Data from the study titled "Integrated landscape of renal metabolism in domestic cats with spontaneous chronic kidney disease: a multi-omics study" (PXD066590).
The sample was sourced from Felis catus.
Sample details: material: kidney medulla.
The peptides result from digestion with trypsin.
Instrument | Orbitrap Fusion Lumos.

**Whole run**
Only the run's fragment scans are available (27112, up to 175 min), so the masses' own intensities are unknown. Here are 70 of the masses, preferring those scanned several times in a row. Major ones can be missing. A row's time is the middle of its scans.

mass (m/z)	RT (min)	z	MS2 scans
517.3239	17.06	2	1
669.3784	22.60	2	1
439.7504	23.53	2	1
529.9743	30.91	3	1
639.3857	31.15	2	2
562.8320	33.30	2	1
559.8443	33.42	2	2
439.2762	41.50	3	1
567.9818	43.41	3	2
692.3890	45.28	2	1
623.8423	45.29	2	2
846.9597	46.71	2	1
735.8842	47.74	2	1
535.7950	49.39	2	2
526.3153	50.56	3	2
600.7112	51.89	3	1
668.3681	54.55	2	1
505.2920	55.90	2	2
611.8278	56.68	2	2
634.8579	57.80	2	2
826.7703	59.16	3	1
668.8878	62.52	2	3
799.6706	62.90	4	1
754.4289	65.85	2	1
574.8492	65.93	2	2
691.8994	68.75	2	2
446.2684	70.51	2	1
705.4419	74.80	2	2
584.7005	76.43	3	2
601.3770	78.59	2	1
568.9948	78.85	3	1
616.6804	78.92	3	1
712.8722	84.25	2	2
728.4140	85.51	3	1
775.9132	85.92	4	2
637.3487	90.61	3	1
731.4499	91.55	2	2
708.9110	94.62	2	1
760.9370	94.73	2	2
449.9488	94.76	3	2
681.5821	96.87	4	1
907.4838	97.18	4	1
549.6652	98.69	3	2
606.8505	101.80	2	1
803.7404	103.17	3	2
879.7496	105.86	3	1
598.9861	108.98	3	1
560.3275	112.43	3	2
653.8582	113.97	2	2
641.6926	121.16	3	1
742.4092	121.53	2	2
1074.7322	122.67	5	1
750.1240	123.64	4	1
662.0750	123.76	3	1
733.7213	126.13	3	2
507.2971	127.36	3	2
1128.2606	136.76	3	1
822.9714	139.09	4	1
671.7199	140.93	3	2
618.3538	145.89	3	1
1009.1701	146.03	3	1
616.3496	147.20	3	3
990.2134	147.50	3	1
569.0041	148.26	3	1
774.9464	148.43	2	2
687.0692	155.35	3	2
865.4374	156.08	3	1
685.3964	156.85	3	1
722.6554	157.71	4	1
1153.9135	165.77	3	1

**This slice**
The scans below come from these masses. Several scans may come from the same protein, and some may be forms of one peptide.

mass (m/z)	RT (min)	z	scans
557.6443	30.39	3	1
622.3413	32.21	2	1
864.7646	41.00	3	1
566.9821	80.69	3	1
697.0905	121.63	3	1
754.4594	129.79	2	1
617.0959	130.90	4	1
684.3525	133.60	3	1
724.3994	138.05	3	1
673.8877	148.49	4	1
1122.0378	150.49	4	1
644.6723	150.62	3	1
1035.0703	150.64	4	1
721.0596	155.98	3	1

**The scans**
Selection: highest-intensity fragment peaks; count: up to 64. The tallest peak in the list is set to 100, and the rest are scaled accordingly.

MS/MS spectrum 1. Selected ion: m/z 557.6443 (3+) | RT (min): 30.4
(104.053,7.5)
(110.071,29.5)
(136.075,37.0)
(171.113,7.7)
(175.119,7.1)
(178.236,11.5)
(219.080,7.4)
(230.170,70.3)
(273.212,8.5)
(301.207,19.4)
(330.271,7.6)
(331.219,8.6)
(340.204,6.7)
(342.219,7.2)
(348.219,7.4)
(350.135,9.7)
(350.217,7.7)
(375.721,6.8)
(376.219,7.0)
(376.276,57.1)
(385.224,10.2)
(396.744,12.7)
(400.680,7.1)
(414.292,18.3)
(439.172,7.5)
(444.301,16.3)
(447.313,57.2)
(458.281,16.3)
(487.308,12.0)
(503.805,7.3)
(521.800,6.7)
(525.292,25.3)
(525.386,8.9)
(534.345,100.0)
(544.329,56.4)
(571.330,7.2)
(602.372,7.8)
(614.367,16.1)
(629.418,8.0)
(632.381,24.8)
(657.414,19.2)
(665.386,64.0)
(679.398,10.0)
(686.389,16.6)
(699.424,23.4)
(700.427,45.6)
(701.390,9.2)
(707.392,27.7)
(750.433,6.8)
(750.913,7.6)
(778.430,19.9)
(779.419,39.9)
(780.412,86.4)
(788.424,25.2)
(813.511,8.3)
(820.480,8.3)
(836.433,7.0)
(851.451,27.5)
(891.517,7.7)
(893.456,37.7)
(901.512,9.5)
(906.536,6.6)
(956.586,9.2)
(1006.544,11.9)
Likeliest peptide: IGEK(tmt)YADMSAK(tmt)
Probability: 99%
Could also be: nothing close
Source protein: ATP synthase peripheral stalk subunit OSCP, mitochondrial (ATP5PO, A0ABI7YNG7)
Peak labels:
376.28	y1
447.31	y2
534.35	y3
665.39	y4
780.41	y5
851.45	y6
686.39	y8 2+
750.91	y9 2+
779.42	y10 2+
171.11	b2
657.41	b4
820.48	b5
891.52	b6
1006.54	b7
629.42	a4
219.08	internal-MS
350.14	internal-YAD
487.31	internal-EK(tmt)
544.33	internal-GEK(tmt)
707.39	internal-GEK(tmt)Y
104.05	imm M
136.08	imm Y
230.17	cleaved tag

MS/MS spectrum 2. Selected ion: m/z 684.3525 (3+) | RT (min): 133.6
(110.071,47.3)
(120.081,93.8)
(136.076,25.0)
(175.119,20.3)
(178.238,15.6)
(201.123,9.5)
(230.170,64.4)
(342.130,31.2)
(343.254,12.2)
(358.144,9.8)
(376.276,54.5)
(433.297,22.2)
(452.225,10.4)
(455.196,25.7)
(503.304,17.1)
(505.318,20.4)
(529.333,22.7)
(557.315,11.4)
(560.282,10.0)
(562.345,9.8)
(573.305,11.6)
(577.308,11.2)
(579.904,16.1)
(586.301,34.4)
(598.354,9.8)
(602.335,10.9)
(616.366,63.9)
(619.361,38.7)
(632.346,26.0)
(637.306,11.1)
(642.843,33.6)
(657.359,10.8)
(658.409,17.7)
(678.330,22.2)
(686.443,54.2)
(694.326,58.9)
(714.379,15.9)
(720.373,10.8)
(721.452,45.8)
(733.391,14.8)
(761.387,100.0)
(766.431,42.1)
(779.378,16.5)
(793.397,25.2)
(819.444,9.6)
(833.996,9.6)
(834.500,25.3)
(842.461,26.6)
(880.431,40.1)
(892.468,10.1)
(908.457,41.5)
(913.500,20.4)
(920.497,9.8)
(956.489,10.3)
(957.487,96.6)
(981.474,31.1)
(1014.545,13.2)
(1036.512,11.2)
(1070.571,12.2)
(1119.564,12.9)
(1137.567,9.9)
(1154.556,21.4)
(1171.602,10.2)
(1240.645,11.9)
Likeliest peptide: (tmt)-LWSPEDITSVGNAYNR
Probability: 99%
Could also be: nothing close
Source protein: Beta-hexosaminidase subunit beta (HEXB, P49614)
Peak labels:
175.12	y1
452.23	y3
637.31	y5
694.33	y6
793.40	y7
880.43	y8
981.47	y9
343.25	b1
529.33	b2
616.37	b3
842.46	b5
957.49	b6
1070.57	b7
598.35	b3-H2O
1240.65	b9-H2O
342.13	internal-PED
136.08	imm Y
230.17	cleaved tag
Another precursor seems to contribute: (tmt)-TTAEEFQTFFNEK(tmt), charge 3, m/z 684.02; its peaks: y1 376.28, b3 503.30, y2 505.32, y3 619.36, b4 632.35, b5 761.39, y4 766.43, b6 908.46, y5 913.50, y6 1014.55, b7 1036.51, b8 1137.57

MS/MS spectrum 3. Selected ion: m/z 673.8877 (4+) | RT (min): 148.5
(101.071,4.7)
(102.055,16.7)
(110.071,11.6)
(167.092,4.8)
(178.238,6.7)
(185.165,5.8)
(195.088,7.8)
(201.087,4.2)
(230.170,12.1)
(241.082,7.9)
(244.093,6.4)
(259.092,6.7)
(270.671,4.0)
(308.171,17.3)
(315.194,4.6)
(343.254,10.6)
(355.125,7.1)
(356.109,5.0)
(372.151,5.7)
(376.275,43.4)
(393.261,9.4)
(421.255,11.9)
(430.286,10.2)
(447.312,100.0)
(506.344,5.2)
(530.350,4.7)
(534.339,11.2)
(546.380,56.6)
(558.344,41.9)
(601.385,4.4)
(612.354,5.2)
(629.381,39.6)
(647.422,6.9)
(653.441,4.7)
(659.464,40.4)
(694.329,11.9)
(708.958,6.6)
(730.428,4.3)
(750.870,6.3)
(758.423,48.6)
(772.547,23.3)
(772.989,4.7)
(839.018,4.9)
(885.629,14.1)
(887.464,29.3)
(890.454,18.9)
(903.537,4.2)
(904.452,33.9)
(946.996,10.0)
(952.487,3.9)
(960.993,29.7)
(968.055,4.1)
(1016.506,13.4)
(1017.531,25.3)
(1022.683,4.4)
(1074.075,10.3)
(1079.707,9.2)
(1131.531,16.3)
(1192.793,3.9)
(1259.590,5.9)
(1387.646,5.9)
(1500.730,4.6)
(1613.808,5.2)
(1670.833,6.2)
Likeliest peptide: (tmt)-ISQAEEEDQQLLGHLLLVAK(tmt)
Probability: 99%
Could also be: nothing close
Source protein: HIT domain-containing protein (SPAG8, A0ABI7X428)
Peak labels:
376.28	y1
447.31	y2
546.38	y3
659.46	y4
772.55	y5
885.63	y6
1022.68	y7
1079.71	y8
1192.79	y9
653.44	y10 2+
839.02	y13 2+
903.54	y14 2+
968.06	y15 2+
343.25	b1
430.29	b2
558.34	b3
629.38	b4
758.42	b5
887.46	b6
1016.51	b7
1131.53	b8
1259.59	b9
1387.65	b10
1500.73	b11
1613.81	b12
1670.83	b13
904.45	b14 2+
960.99	b15 2+
1017.53	b16 2+
1074.08	b17 2+
708.96	y11-NH3 2+
772.99	y12-NH3 2+
612.35	b4-NH3
952.49	b15-NH3 2+
530.35	a3
601.39	a4
730.43	a5
167.09	internal-GH-CO
195.09	internal-GH
201.09	internal-AE
241.08	internal-EE-H2O
244.09	internal-DQ
259.09	internal-EE
308.17	internal-LGH
372.15	internal-DQQ
421.26	internal-LLGH
101.07	imm Q
102.06	imm E
110.07	imm H
230.17	cleaved tag

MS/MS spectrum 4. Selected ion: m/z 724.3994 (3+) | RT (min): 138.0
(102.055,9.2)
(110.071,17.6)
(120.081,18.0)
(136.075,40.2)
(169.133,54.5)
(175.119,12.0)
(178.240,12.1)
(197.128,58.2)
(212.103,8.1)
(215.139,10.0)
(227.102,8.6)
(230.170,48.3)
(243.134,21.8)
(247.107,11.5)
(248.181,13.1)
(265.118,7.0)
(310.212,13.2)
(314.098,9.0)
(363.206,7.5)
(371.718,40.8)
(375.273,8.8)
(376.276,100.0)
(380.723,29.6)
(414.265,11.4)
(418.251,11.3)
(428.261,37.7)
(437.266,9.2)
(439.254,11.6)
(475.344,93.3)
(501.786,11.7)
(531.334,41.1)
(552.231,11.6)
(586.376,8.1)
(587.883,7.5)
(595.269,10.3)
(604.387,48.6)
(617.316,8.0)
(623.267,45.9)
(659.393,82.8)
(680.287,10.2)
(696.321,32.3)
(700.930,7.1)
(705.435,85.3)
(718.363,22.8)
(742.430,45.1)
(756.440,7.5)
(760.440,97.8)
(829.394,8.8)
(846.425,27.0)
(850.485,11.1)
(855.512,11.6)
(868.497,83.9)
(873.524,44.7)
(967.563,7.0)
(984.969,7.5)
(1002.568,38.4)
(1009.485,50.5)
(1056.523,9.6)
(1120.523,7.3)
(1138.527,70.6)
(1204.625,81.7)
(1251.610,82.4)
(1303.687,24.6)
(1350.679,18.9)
Likeliest peptide: (tmt)-STLQTLESDVYTEVK(tmt)
Probability: 99%
Could also be: nothing close
Source protein: Cytoskeleton associated protein 4 (CKAP4, A0ABI7ZVG0)
Peak labels:
376.28	y1
475.34	y2
604.39	y3
705.44	y4
868.50	y5
967.56	y6
418.25	b2
531.33	b3
659.39	b4
760.44	b5
873.52	b6
1002.57	b7
1204.63	b9
1303.69	b10
586.38	y3-H2O
850.49	y5-H2O
742.43	b5-H2O
855.51	b6-H2O
197.13	internal-TL-H2O
215.14	internal-TL
243.13	internal-LE
247.11	internal-YT-H2O
265.12	internal-YT
102.06	imm E
136.08	imm Y
230.17	cleaved tag

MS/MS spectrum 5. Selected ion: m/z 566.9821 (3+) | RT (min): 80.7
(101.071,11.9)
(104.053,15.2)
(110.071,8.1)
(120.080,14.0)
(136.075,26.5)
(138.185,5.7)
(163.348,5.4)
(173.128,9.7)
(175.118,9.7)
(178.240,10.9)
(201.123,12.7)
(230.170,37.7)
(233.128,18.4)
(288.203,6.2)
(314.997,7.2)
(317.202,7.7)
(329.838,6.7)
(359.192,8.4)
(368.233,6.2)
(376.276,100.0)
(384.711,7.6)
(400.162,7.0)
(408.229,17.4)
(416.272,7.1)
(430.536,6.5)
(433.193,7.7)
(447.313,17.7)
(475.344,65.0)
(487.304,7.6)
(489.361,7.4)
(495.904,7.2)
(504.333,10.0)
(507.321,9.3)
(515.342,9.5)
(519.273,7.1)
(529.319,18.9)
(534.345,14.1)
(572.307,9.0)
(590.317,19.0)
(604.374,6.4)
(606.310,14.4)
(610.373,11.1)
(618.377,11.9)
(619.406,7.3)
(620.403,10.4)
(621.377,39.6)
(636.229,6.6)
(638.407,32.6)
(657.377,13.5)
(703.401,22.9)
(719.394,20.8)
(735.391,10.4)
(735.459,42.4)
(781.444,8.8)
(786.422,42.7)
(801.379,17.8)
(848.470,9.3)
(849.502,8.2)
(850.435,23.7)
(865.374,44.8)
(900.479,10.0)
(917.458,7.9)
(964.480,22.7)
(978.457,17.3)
Likeliest peptide: (tmt)-M(ox)AASIMNPYVK(tmt)
Probability: 65%
Could also be: (tmt)-MAASIM(ox)NPYVK(tmt) 30%
Positional isomers that this scan does not fully resolve.
Source protein: ATP synthase peripheral stalk subunit OSCP, mitochondrial (ATP5PO, A0ABI7YNG7)
Peak labels, assuming the first:
376.28	y1
475.34	y2
638.41	y3
735.46	y4
368.23	y4 2+
849.50	y5
606.31	b4
719.39	b5
850.44	b6
964.48	b7
621.38	y3-NH3
900.48	b7-CH4SO
173.13	internal-SI-CO
201.12	internal-SI
104.05	imm M
136.08	imm Y
230.17	cleaved tag

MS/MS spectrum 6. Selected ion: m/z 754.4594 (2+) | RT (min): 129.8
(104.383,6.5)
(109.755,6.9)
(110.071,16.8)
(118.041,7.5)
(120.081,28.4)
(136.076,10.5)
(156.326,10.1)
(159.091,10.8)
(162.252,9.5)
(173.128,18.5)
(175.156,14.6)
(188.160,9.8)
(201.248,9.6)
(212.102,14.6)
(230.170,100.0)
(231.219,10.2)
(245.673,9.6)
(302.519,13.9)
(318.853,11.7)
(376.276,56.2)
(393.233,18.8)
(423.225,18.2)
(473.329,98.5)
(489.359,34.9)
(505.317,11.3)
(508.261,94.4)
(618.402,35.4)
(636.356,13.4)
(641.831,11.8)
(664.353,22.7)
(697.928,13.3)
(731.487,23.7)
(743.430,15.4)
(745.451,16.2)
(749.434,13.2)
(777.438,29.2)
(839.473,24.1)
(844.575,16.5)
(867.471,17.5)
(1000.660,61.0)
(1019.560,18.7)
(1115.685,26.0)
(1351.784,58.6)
Likeliest peptide: (tmt)-YN(deam)GVLIELK(tmt)
Probability: 99%
Could also be: nothing close
Source protein: Glycine cleavage system P protein (GLDC, A0ABI7X759)
Peak labels:
376.28	y1
489.36	y2
618.40	y3
731.49	y4
844.58	y5
1000.66	y7
1115.69	y8
393.23	b1
508.26	b2
664.35	b4
777.44	b5
1019.56	b7
636.36	a4
745.45	parent-H2O 2+
136.08	imm Y
230.17	cleaved tag

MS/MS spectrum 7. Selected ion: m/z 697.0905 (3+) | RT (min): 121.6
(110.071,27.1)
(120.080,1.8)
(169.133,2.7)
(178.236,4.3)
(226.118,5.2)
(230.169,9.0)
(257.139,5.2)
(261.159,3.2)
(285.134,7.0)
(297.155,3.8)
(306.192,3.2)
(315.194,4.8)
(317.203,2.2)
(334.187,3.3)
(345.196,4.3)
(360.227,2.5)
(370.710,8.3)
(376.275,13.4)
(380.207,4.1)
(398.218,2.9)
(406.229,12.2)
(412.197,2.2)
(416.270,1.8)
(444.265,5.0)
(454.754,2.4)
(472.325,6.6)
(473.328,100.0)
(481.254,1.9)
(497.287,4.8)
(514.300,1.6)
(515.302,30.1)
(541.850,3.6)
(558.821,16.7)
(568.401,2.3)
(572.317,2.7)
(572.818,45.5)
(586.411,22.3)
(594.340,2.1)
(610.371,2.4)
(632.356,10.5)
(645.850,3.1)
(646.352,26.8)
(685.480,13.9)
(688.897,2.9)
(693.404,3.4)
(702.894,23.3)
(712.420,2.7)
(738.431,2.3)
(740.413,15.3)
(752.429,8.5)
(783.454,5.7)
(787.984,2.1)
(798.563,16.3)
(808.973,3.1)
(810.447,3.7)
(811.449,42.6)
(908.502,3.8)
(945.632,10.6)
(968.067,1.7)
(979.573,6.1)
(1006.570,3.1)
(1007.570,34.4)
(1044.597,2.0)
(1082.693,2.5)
Likeliest peptide: (tmt)-DVAPQAPVHFLVIPK(tmt)
Probability: 99%
Could also be: nothing close
Source protein: HIT domain-containing protein (SPAG8, A0ABI7X428)
Peak labels:
376.28	y1
473.33	y2
586.41	y3
685.48	y4
798.56	y5
945.63	y6
1082.69	y7
541.85	y7 2+
787.98	y12 2+
345.20	b1
444.27	b2
515.30	b3
740.41	b5
811.45	b6
908.50	b7
1007.57	b8
572.82	b9 2+
646.35	b10 2+
702.89	b11 2+
752.43	b12 2+
808.97	b13 2+
568.40	y3-H2O
497.29	b3-H2O
594.34	b4-H2O
317.20	a1
416.27	a2
712.42	a5
783.45	a6
979.57	a8
226.12	internal-PQ
257.14	internal-HF-CO
261.16	internal-FL
285.13	internal-HF
297.16	internal-APQ
334.19	internal-PVH
360.23	internal-FLV
398.22	internal-HFL
481.25	internal-PVHF
693.40	internal-PVHFLV
110.07	imm H
120.08	imm F
230.17	cleaved tag

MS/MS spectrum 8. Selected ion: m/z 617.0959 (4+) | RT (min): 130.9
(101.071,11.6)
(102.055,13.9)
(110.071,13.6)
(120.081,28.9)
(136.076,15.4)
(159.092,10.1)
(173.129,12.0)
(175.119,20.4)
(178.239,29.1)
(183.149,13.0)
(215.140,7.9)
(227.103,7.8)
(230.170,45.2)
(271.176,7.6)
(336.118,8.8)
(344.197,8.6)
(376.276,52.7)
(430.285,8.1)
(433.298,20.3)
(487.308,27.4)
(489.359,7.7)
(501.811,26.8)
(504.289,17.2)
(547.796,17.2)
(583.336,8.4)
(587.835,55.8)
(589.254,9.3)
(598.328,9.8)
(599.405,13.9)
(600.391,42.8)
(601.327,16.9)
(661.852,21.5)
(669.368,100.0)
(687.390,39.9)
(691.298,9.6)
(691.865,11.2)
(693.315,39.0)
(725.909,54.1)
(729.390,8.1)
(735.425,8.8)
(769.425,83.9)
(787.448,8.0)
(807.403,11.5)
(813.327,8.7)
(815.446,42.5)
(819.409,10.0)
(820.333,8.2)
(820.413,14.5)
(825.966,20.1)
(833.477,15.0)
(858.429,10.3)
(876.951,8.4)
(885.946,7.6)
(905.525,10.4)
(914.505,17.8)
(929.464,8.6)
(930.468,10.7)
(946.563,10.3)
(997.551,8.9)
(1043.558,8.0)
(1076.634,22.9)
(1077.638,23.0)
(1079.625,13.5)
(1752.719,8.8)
Likeliest peptide: (tmt)-SLGEAQLSLYGDVEELK(tmt)R
Probability: 99%
Could also be: nothing close
Source protein: Cytoskeleton associated protein 4 (CKAP4, A0ABI7ZVG0)
Peak labels:
175.12	y1
501.81	y6 2+
587.84	y8 2+
669.37	y9 2+
725.91	y10 2+
769.43	y11 2+
825.97	y12 2+
430.29	b2
487.31	b3
687.39	b5
815.45	b6
997.55	b8-H2O
787.45	a6
336.12	internal-YGD
600.39	internal-ELK(tmt)
101.07	imm Q
102.06	imm E
136.08	imm Y
230.17	cleaved tag

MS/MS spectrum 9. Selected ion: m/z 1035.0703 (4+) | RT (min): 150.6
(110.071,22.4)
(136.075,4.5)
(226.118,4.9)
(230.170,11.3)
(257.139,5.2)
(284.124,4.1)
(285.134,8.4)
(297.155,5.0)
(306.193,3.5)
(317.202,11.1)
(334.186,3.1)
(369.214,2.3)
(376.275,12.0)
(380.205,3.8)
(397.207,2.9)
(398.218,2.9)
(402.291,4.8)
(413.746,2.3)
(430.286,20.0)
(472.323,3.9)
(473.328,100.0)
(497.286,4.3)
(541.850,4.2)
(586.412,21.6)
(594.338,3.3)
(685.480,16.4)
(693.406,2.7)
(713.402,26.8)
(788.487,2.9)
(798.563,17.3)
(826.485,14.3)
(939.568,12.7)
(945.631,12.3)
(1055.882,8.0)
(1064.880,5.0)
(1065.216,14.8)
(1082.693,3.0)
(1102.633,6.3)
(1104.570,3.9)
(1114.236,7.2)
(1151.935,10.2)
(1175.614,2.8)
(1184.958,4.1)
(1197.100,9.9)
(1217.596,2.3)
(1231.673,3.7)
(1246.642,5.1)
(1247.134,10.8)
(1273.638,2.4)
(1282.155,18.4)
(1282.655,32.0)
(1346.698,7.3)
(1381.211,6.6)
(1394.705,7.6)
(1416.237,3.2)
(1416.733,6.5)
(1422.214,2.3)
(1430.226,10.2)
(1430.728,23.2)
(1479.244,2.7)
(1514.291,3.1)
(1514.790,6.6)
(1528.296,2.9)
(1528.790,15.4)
Compared with scan 7, this peptide measures about 2048.00 Da heavier. Shared peaks include that scan's y1, y2, y3, y4, y5, y6, y7 and y7 2+.
Likeliest peptide: (tmt)-SLPADILYEDQQC(cam)LVFRDVAPQAPVHFLVIPK(tmt)
Probability: 99%
Could also be: nothing close
Source protein: HIT domain-containing protein (SPAG8, A0ABI7X428)
Peak labels:
376.28	y1
473.33	y2
586.41	y3
685.48	y4
798.56	y5
945.63	y6
1082.69	y7
541.85	y7 2+
317.20	b1
430.29	b2
713.40	b5
826.49	b6
939.57	b7
1102.63	b8
1231.67	b9
1346.70	b10
1197.10	b18 2+
1246.64	b19 2+
1282.16	b20 2+
1394.71	b22 2+
1430.23	b23 2+
1528.30	b25 2+
1064.88	b26 3+
1273.64	b20-NH3 2+
402.29	a2
226.12	internal-PQ
257.14	internal-HF-CO
284.12	internal-PAD
285.13	internal-HF
297.16	internal-APQ
334.19	internal-PVH
397.21	internal-LPAD
398.22	internal-HFL
497.29	internal-VHFL
594.34	internal-PVHFL
693.41	internal-PVHFLV
110.07	imm H
136.08	imm Y
230.17	cleaved tag
1065.22	b26 3+ isotope
1247.13	b19 2+ isotope
1282.66	b20 2+ isotope
1430.73	b23 2+ isotope

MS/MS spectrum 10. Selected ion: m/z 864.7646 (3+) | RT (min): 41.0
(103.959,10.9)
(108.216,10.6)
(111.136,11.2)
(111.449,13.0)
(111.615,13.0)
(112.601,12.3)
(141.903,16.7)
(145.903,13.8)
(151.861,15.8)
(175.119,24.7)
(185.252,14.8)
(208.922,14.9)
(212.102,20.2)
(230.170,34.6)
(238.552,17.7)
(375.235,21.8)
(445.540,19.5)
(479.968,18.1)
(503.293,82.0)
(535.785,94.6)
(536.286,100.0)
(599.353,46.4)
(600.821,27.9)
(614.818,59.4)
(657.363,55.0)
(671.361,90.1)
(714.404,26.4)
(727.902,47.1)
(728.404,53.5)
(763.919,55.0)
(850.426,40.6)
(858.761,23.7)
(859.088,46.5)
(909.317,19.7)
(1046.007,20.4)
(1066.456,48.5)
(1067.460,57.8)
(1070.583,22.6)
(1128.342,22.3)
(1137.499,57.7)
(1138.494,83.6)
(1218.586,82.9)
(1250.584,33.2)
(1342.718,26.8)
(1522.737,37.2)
Likeliest peptide: (tmt)-MVRPNQDGTLIASC(cam)SNDQTVR isolated at M+1
Probability: 90%
Could also be: nothing close
Source protein: Platelet-activating factor acetylhydrolase IB subunit beta (PAFAH1B1, B0LSW3)
Peak labels:
175.12	y1
375.24	y3
503.29	y4
1066.46	y9
1137.50	y10
1250.58	y11
535.79	b7 2+
614.82	b9 2+
671.36	b10 2+
727.90	b11 2+
599.35	b3-NH3
858.76	parent-NH3 3+
230.17	cleaved tag
536.29	b7 2+ isotope
728.40	b11 2+ isotope
859.09	parent-NH3 3+ isotope
1067.46	y9 isotope
1138.49	y10 isotope

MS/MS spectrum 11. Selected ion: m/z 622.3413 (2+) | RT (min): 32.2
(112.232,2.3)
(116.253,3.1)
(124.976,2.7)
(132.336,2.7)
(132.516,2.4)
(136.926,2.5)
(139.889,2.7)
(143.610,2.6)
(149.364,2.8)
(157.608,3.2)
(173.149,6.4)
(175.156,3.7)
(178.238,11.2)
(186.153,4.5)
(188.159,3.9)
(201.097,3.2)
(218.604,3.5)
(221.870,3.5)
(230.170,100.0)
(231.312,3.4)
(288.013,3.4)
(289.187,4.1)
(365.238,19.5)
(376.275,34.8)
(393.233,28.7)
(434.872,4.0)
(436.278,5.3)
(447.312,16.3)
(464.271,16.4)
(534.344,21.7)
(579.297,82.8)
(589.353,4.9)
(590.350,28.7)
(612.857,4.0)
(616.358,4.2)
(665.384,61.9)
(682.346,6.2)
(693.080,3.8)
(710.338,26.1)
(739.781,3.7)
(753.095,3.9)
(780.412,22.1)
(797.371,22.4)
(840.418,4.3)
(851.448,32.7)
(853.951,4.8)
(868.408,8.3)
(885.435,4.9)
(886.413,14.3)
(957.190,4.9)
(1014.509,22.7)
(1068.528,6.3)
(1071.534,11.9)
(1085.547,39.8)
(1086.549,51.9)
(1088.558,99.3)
Compared with scan 1, this peptide measures about 427.24 Da lighter. Recurring here: that scan's y1, y2, y3, y4, y5 and y6. Shifted by that mass: scan 1's b5 to 393.23 (b1 here), b6 to 464.27 (b2 here), b7 to 579.30 (b3 here).
Likeliest peptide: (tmt)-YADMSAK(tmt)
Probability: 99%
Could also be: nothing close
Source protein: ATP synthase peripheral stalk subunit OSCP, mitochondrial (ATP5PO, A0ABI7YNG7)
Peak labels:
376.28	y1
447.31	y2
534.34	y3
665.38	y4
780.41	y5
851.45	y6
393.23	b1
464.27	b2
579.30	b3
710.34	b4
797.37	b5
868.41	b6
365.24	a1
436.28	a2
682.35	a4
230.17	cleaved tag

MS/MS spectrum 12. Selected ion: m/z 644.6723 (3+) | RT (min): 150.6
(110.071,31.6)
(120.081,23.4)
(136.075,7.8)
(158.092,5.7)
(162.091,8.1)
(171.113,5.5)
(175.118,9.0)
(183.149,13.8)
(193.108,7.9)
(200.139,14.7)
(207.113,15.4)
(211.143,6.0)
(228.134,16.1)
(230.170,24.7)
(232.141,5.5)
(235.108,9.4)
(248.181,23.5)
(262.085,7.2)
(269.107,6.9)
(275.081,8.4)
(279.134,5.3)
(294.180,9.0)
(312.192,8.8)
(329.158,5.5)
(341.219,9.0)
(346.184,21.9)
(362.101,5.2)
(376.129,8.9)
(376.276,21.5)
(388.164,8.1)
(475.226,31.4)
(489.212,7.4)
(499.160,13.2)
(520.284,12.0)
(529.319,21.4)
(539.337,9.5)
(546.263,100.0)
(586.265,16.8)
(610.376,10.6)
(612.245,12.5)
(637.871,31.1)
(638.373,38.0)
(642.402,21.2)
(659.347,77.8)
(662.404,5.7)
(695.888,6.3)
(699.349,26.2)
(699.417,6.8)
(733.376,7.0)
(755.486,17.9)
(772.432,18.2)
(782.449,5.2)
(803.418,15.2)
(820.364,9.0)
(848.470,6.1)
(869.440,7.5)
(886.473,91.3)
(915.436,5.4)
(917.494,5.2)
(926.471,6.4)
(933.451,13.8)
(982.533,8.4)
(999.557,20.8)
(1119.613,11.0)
Likeliest peptide: FSPLTC(cam)NLINLLAENGR
Probability: 99%
Could also be: nothing close
Source protein: ATP synthase peripheral stalk subunit OSCP, mitochondrial (ATP5PO, A0ABI7YNG7)
Peak labels:
175.12	y1
232.14	y2
346.18	y3
475.23	y4
546.26	y5
659.35	y6
772.43	y7
886.47	y8
999.56	y9
235.11	b2
820.36	b7
933.45	b8
158.09	y1-NH3
329.16	y3-NH3
869.44	y8-NH3
982.53	y9-NH3
915.44	b8-H2O
207.11	a2
183.15	internal-PL-CO
200.14	internal-NL-CO
211.14	internal-PL
228.13	internal-NL
262.09	internal-TC(cam)
275.08	internal-C(cam)N
294.18	internal-PLT-H2O
312.19	internal-PLT
341.22	internal-NLI
376.13	internal-TC(cam)N
388.16	internal-C(cam)NL
489.21	internal-LTC(cam)N
586.27	internal-PLTC(cam)N
699.35	internal-PLTC(cam)NL
120.08	imm F

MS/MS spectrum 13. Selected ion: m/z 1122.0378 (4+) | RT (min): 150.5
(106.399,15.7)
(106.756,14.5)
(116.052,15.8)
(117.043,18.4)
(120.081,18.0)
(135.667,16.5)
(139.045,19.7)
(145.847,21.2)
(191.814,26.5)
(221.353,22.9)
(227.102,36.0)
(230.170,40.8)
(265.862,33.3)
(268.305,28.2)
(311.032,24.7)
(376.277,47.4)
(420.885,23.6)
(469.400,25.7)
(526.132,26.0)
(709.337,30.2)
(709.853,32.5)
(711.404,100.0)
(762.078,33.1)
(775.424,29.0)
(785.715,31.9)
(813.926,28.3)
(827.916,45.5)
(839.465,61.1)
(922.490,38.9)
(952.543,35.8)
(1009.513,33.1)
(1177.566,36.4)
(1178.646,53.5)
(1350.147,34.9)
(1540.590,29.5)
Likeliest peptide: (tmt)-EVSMVFPDHFVHLGGDEVEFQC(cam)WESNPEIQGFMK(tmt) isolated at M+2
Probability: 90%
Could also be: nothing close
Source protein: Beta-hexosaminidase subunit beta (HEXB, P49614)
Peak labels:
376.28	y1
711.40	y4
839.47	y5
952.54	y6
1178.65	y8
775.42	b5
922.49	b6
709.85	b10 2+
827.92	b12 2+
709.34	b17 3+
1177.57	b19 2+
227.10	internal-PE
120.08	imm F
230.17	cleaved tag

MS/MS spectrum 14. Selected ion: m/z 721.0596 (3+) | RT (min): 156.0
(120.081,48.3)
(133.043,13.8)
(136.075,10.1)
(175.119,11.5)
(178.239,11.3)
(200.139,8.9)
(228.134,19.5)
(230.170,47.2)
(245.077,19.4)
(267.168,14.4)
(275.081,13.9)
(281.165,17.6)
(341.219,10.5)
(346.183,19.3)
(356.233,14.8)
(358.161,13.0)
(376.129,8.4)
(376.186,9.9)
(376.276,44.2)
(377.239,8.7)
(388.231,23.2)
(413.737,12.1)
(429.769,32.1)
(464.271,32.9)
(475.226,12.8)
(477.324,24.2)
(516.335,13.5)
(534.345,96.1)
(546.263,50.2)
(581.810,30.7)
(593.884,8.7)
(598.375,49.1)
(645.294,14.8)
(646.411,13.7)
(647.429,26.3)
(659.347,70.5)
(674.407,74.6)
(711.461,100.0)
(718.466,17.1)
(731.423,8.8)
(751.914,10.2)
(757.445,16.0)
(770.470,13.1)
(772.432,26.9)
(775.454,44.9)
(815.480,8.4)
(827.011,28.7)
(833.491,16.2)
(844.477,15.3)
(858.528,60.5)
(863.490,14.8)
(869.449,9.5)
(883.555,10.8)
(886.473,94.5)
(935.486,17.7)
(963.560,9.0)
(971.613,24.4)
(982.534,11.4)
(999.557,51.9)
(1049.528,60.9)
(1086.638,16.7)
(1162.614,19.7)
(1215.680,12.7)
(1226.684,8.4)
Compared with scan 12, the neutral mass is about 229.16 Da heavier. The peaks in common include that scan's y1, y3, y4, y5, y6, y7, y8 and y9. Shifted by that mass: scan 12's b2 to 464.27, b7 to 1049.53, b8 to 1162.61.
Likeliest peptide: (tmt)-FSPLTC(cam)NLINLLAENGR
Probability: 99%
Could also be: nothing close
Source protein: ATP synthase peripheral stalk subunit OSCP, mitochondrial (ATP5PO, A0ABI7YNG7)
Peak labels:
175.12	y1
346.18	y3
475.23	y4
546.26	y5
659.35	y6
772.43	y7
886.47	y8
999.56	y9
1226.68	y11
377.24	b1
464.27	b2
674.41	b4
775.45	b5
935.49	b6
1049.53	b7
1162.61	b8
869.45	y8-NH3
982.53	y9-NH3
757.45	b5-H2O
646.41	a4
200.14	internal-NL-CO
228.13	internal-NL
275.08	internal-C(cam)N
341.22	internal-NLI
376.13	internal-TC(cam)N
120.08	imm F
133.04	imm C(cam)
230.17	cleaved tag

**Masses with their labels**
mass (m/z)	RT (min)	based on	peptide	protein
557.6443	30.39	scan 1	IGEK(tmt)YADMSAK(tmt)	ATP5PO
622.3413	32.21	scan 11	(tmt)-YADMSAK(tmt)	ATP5PO
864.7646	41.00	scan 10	(tmt)-MVRPNQDGTLIASC(cam)SNDQTVR isolated at M+1	PAFAH1B1
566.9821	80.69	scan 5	(tmt)-M(ox)AASIMNPYVK(tmt) (site uncertain)	ATP5PO
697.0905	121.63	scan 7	(tmt)-DVAPQAPVHFLVIPK(tmt)	SPAG8
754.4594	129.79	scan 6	(tmt)-YN(deam)GVLIELK(tmt)	GLDC
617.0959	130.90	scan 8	(tmt)-SLGEAQLSLYGDVEELK(tmt)R	CKAP4
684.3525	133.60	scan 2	(tmt)-LWSPEDITSVGNAYNR	HEXB
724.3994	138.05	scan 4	(tmt)-STLQTLESDVYTEVK(tmt)	CKAP4
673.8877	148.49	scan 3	(tmt)-ISQAEEEDQQLLGHLLLVAK(tmt)	SPAG8
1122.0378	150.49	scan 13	(tmt)-EVSMVFPDHFVHLGGDEVEFQC(cam)WESNPEIQGFMK(tmt) isolated at M+2	HEXB
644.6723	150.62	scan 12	FSPLTC(cam)NLINLLAENGR	ATP5PO
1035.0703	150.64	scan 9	(tmt)-SLPADILYEDQQC(cam)LVFRDVAPQAPVHFLVIPK(tmt)	SPAG8
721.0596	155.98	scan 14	(tmt)-FSPLTC(cam)NLINLLAENGR	ATP5PO

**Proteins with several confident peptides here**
- Scans 1, 5, 11, 12 and 14: 4 peptides of ATP synthase peripheral stalk subunit OSCP, mitochondrial (ATP5PO, A0ABI7YNG7). These scans cover residues 74-84, 101-117 and 189-199 of its 214 residues.
- Scans 2 and 13: 2 peptides of Beta-hexosaminidase subunit beta (HEXB, P49614). These scans cover residues 313-346 and 487-502 of its 531 residues.
- Scans 3, 7 and 9: 3 peptides of HIT domain-containing protein (SPAG8, A0ABI7X428). These scans cover residues 75-106 and 112-131 of its 175 residues.
- Scans 4 and 8: 2 peptides of Cytoskeleton associated protein 4 (CKAP4, A0ABI7ZVG0). These scans cover residues 297-311 and 458-475 of its 586 residues.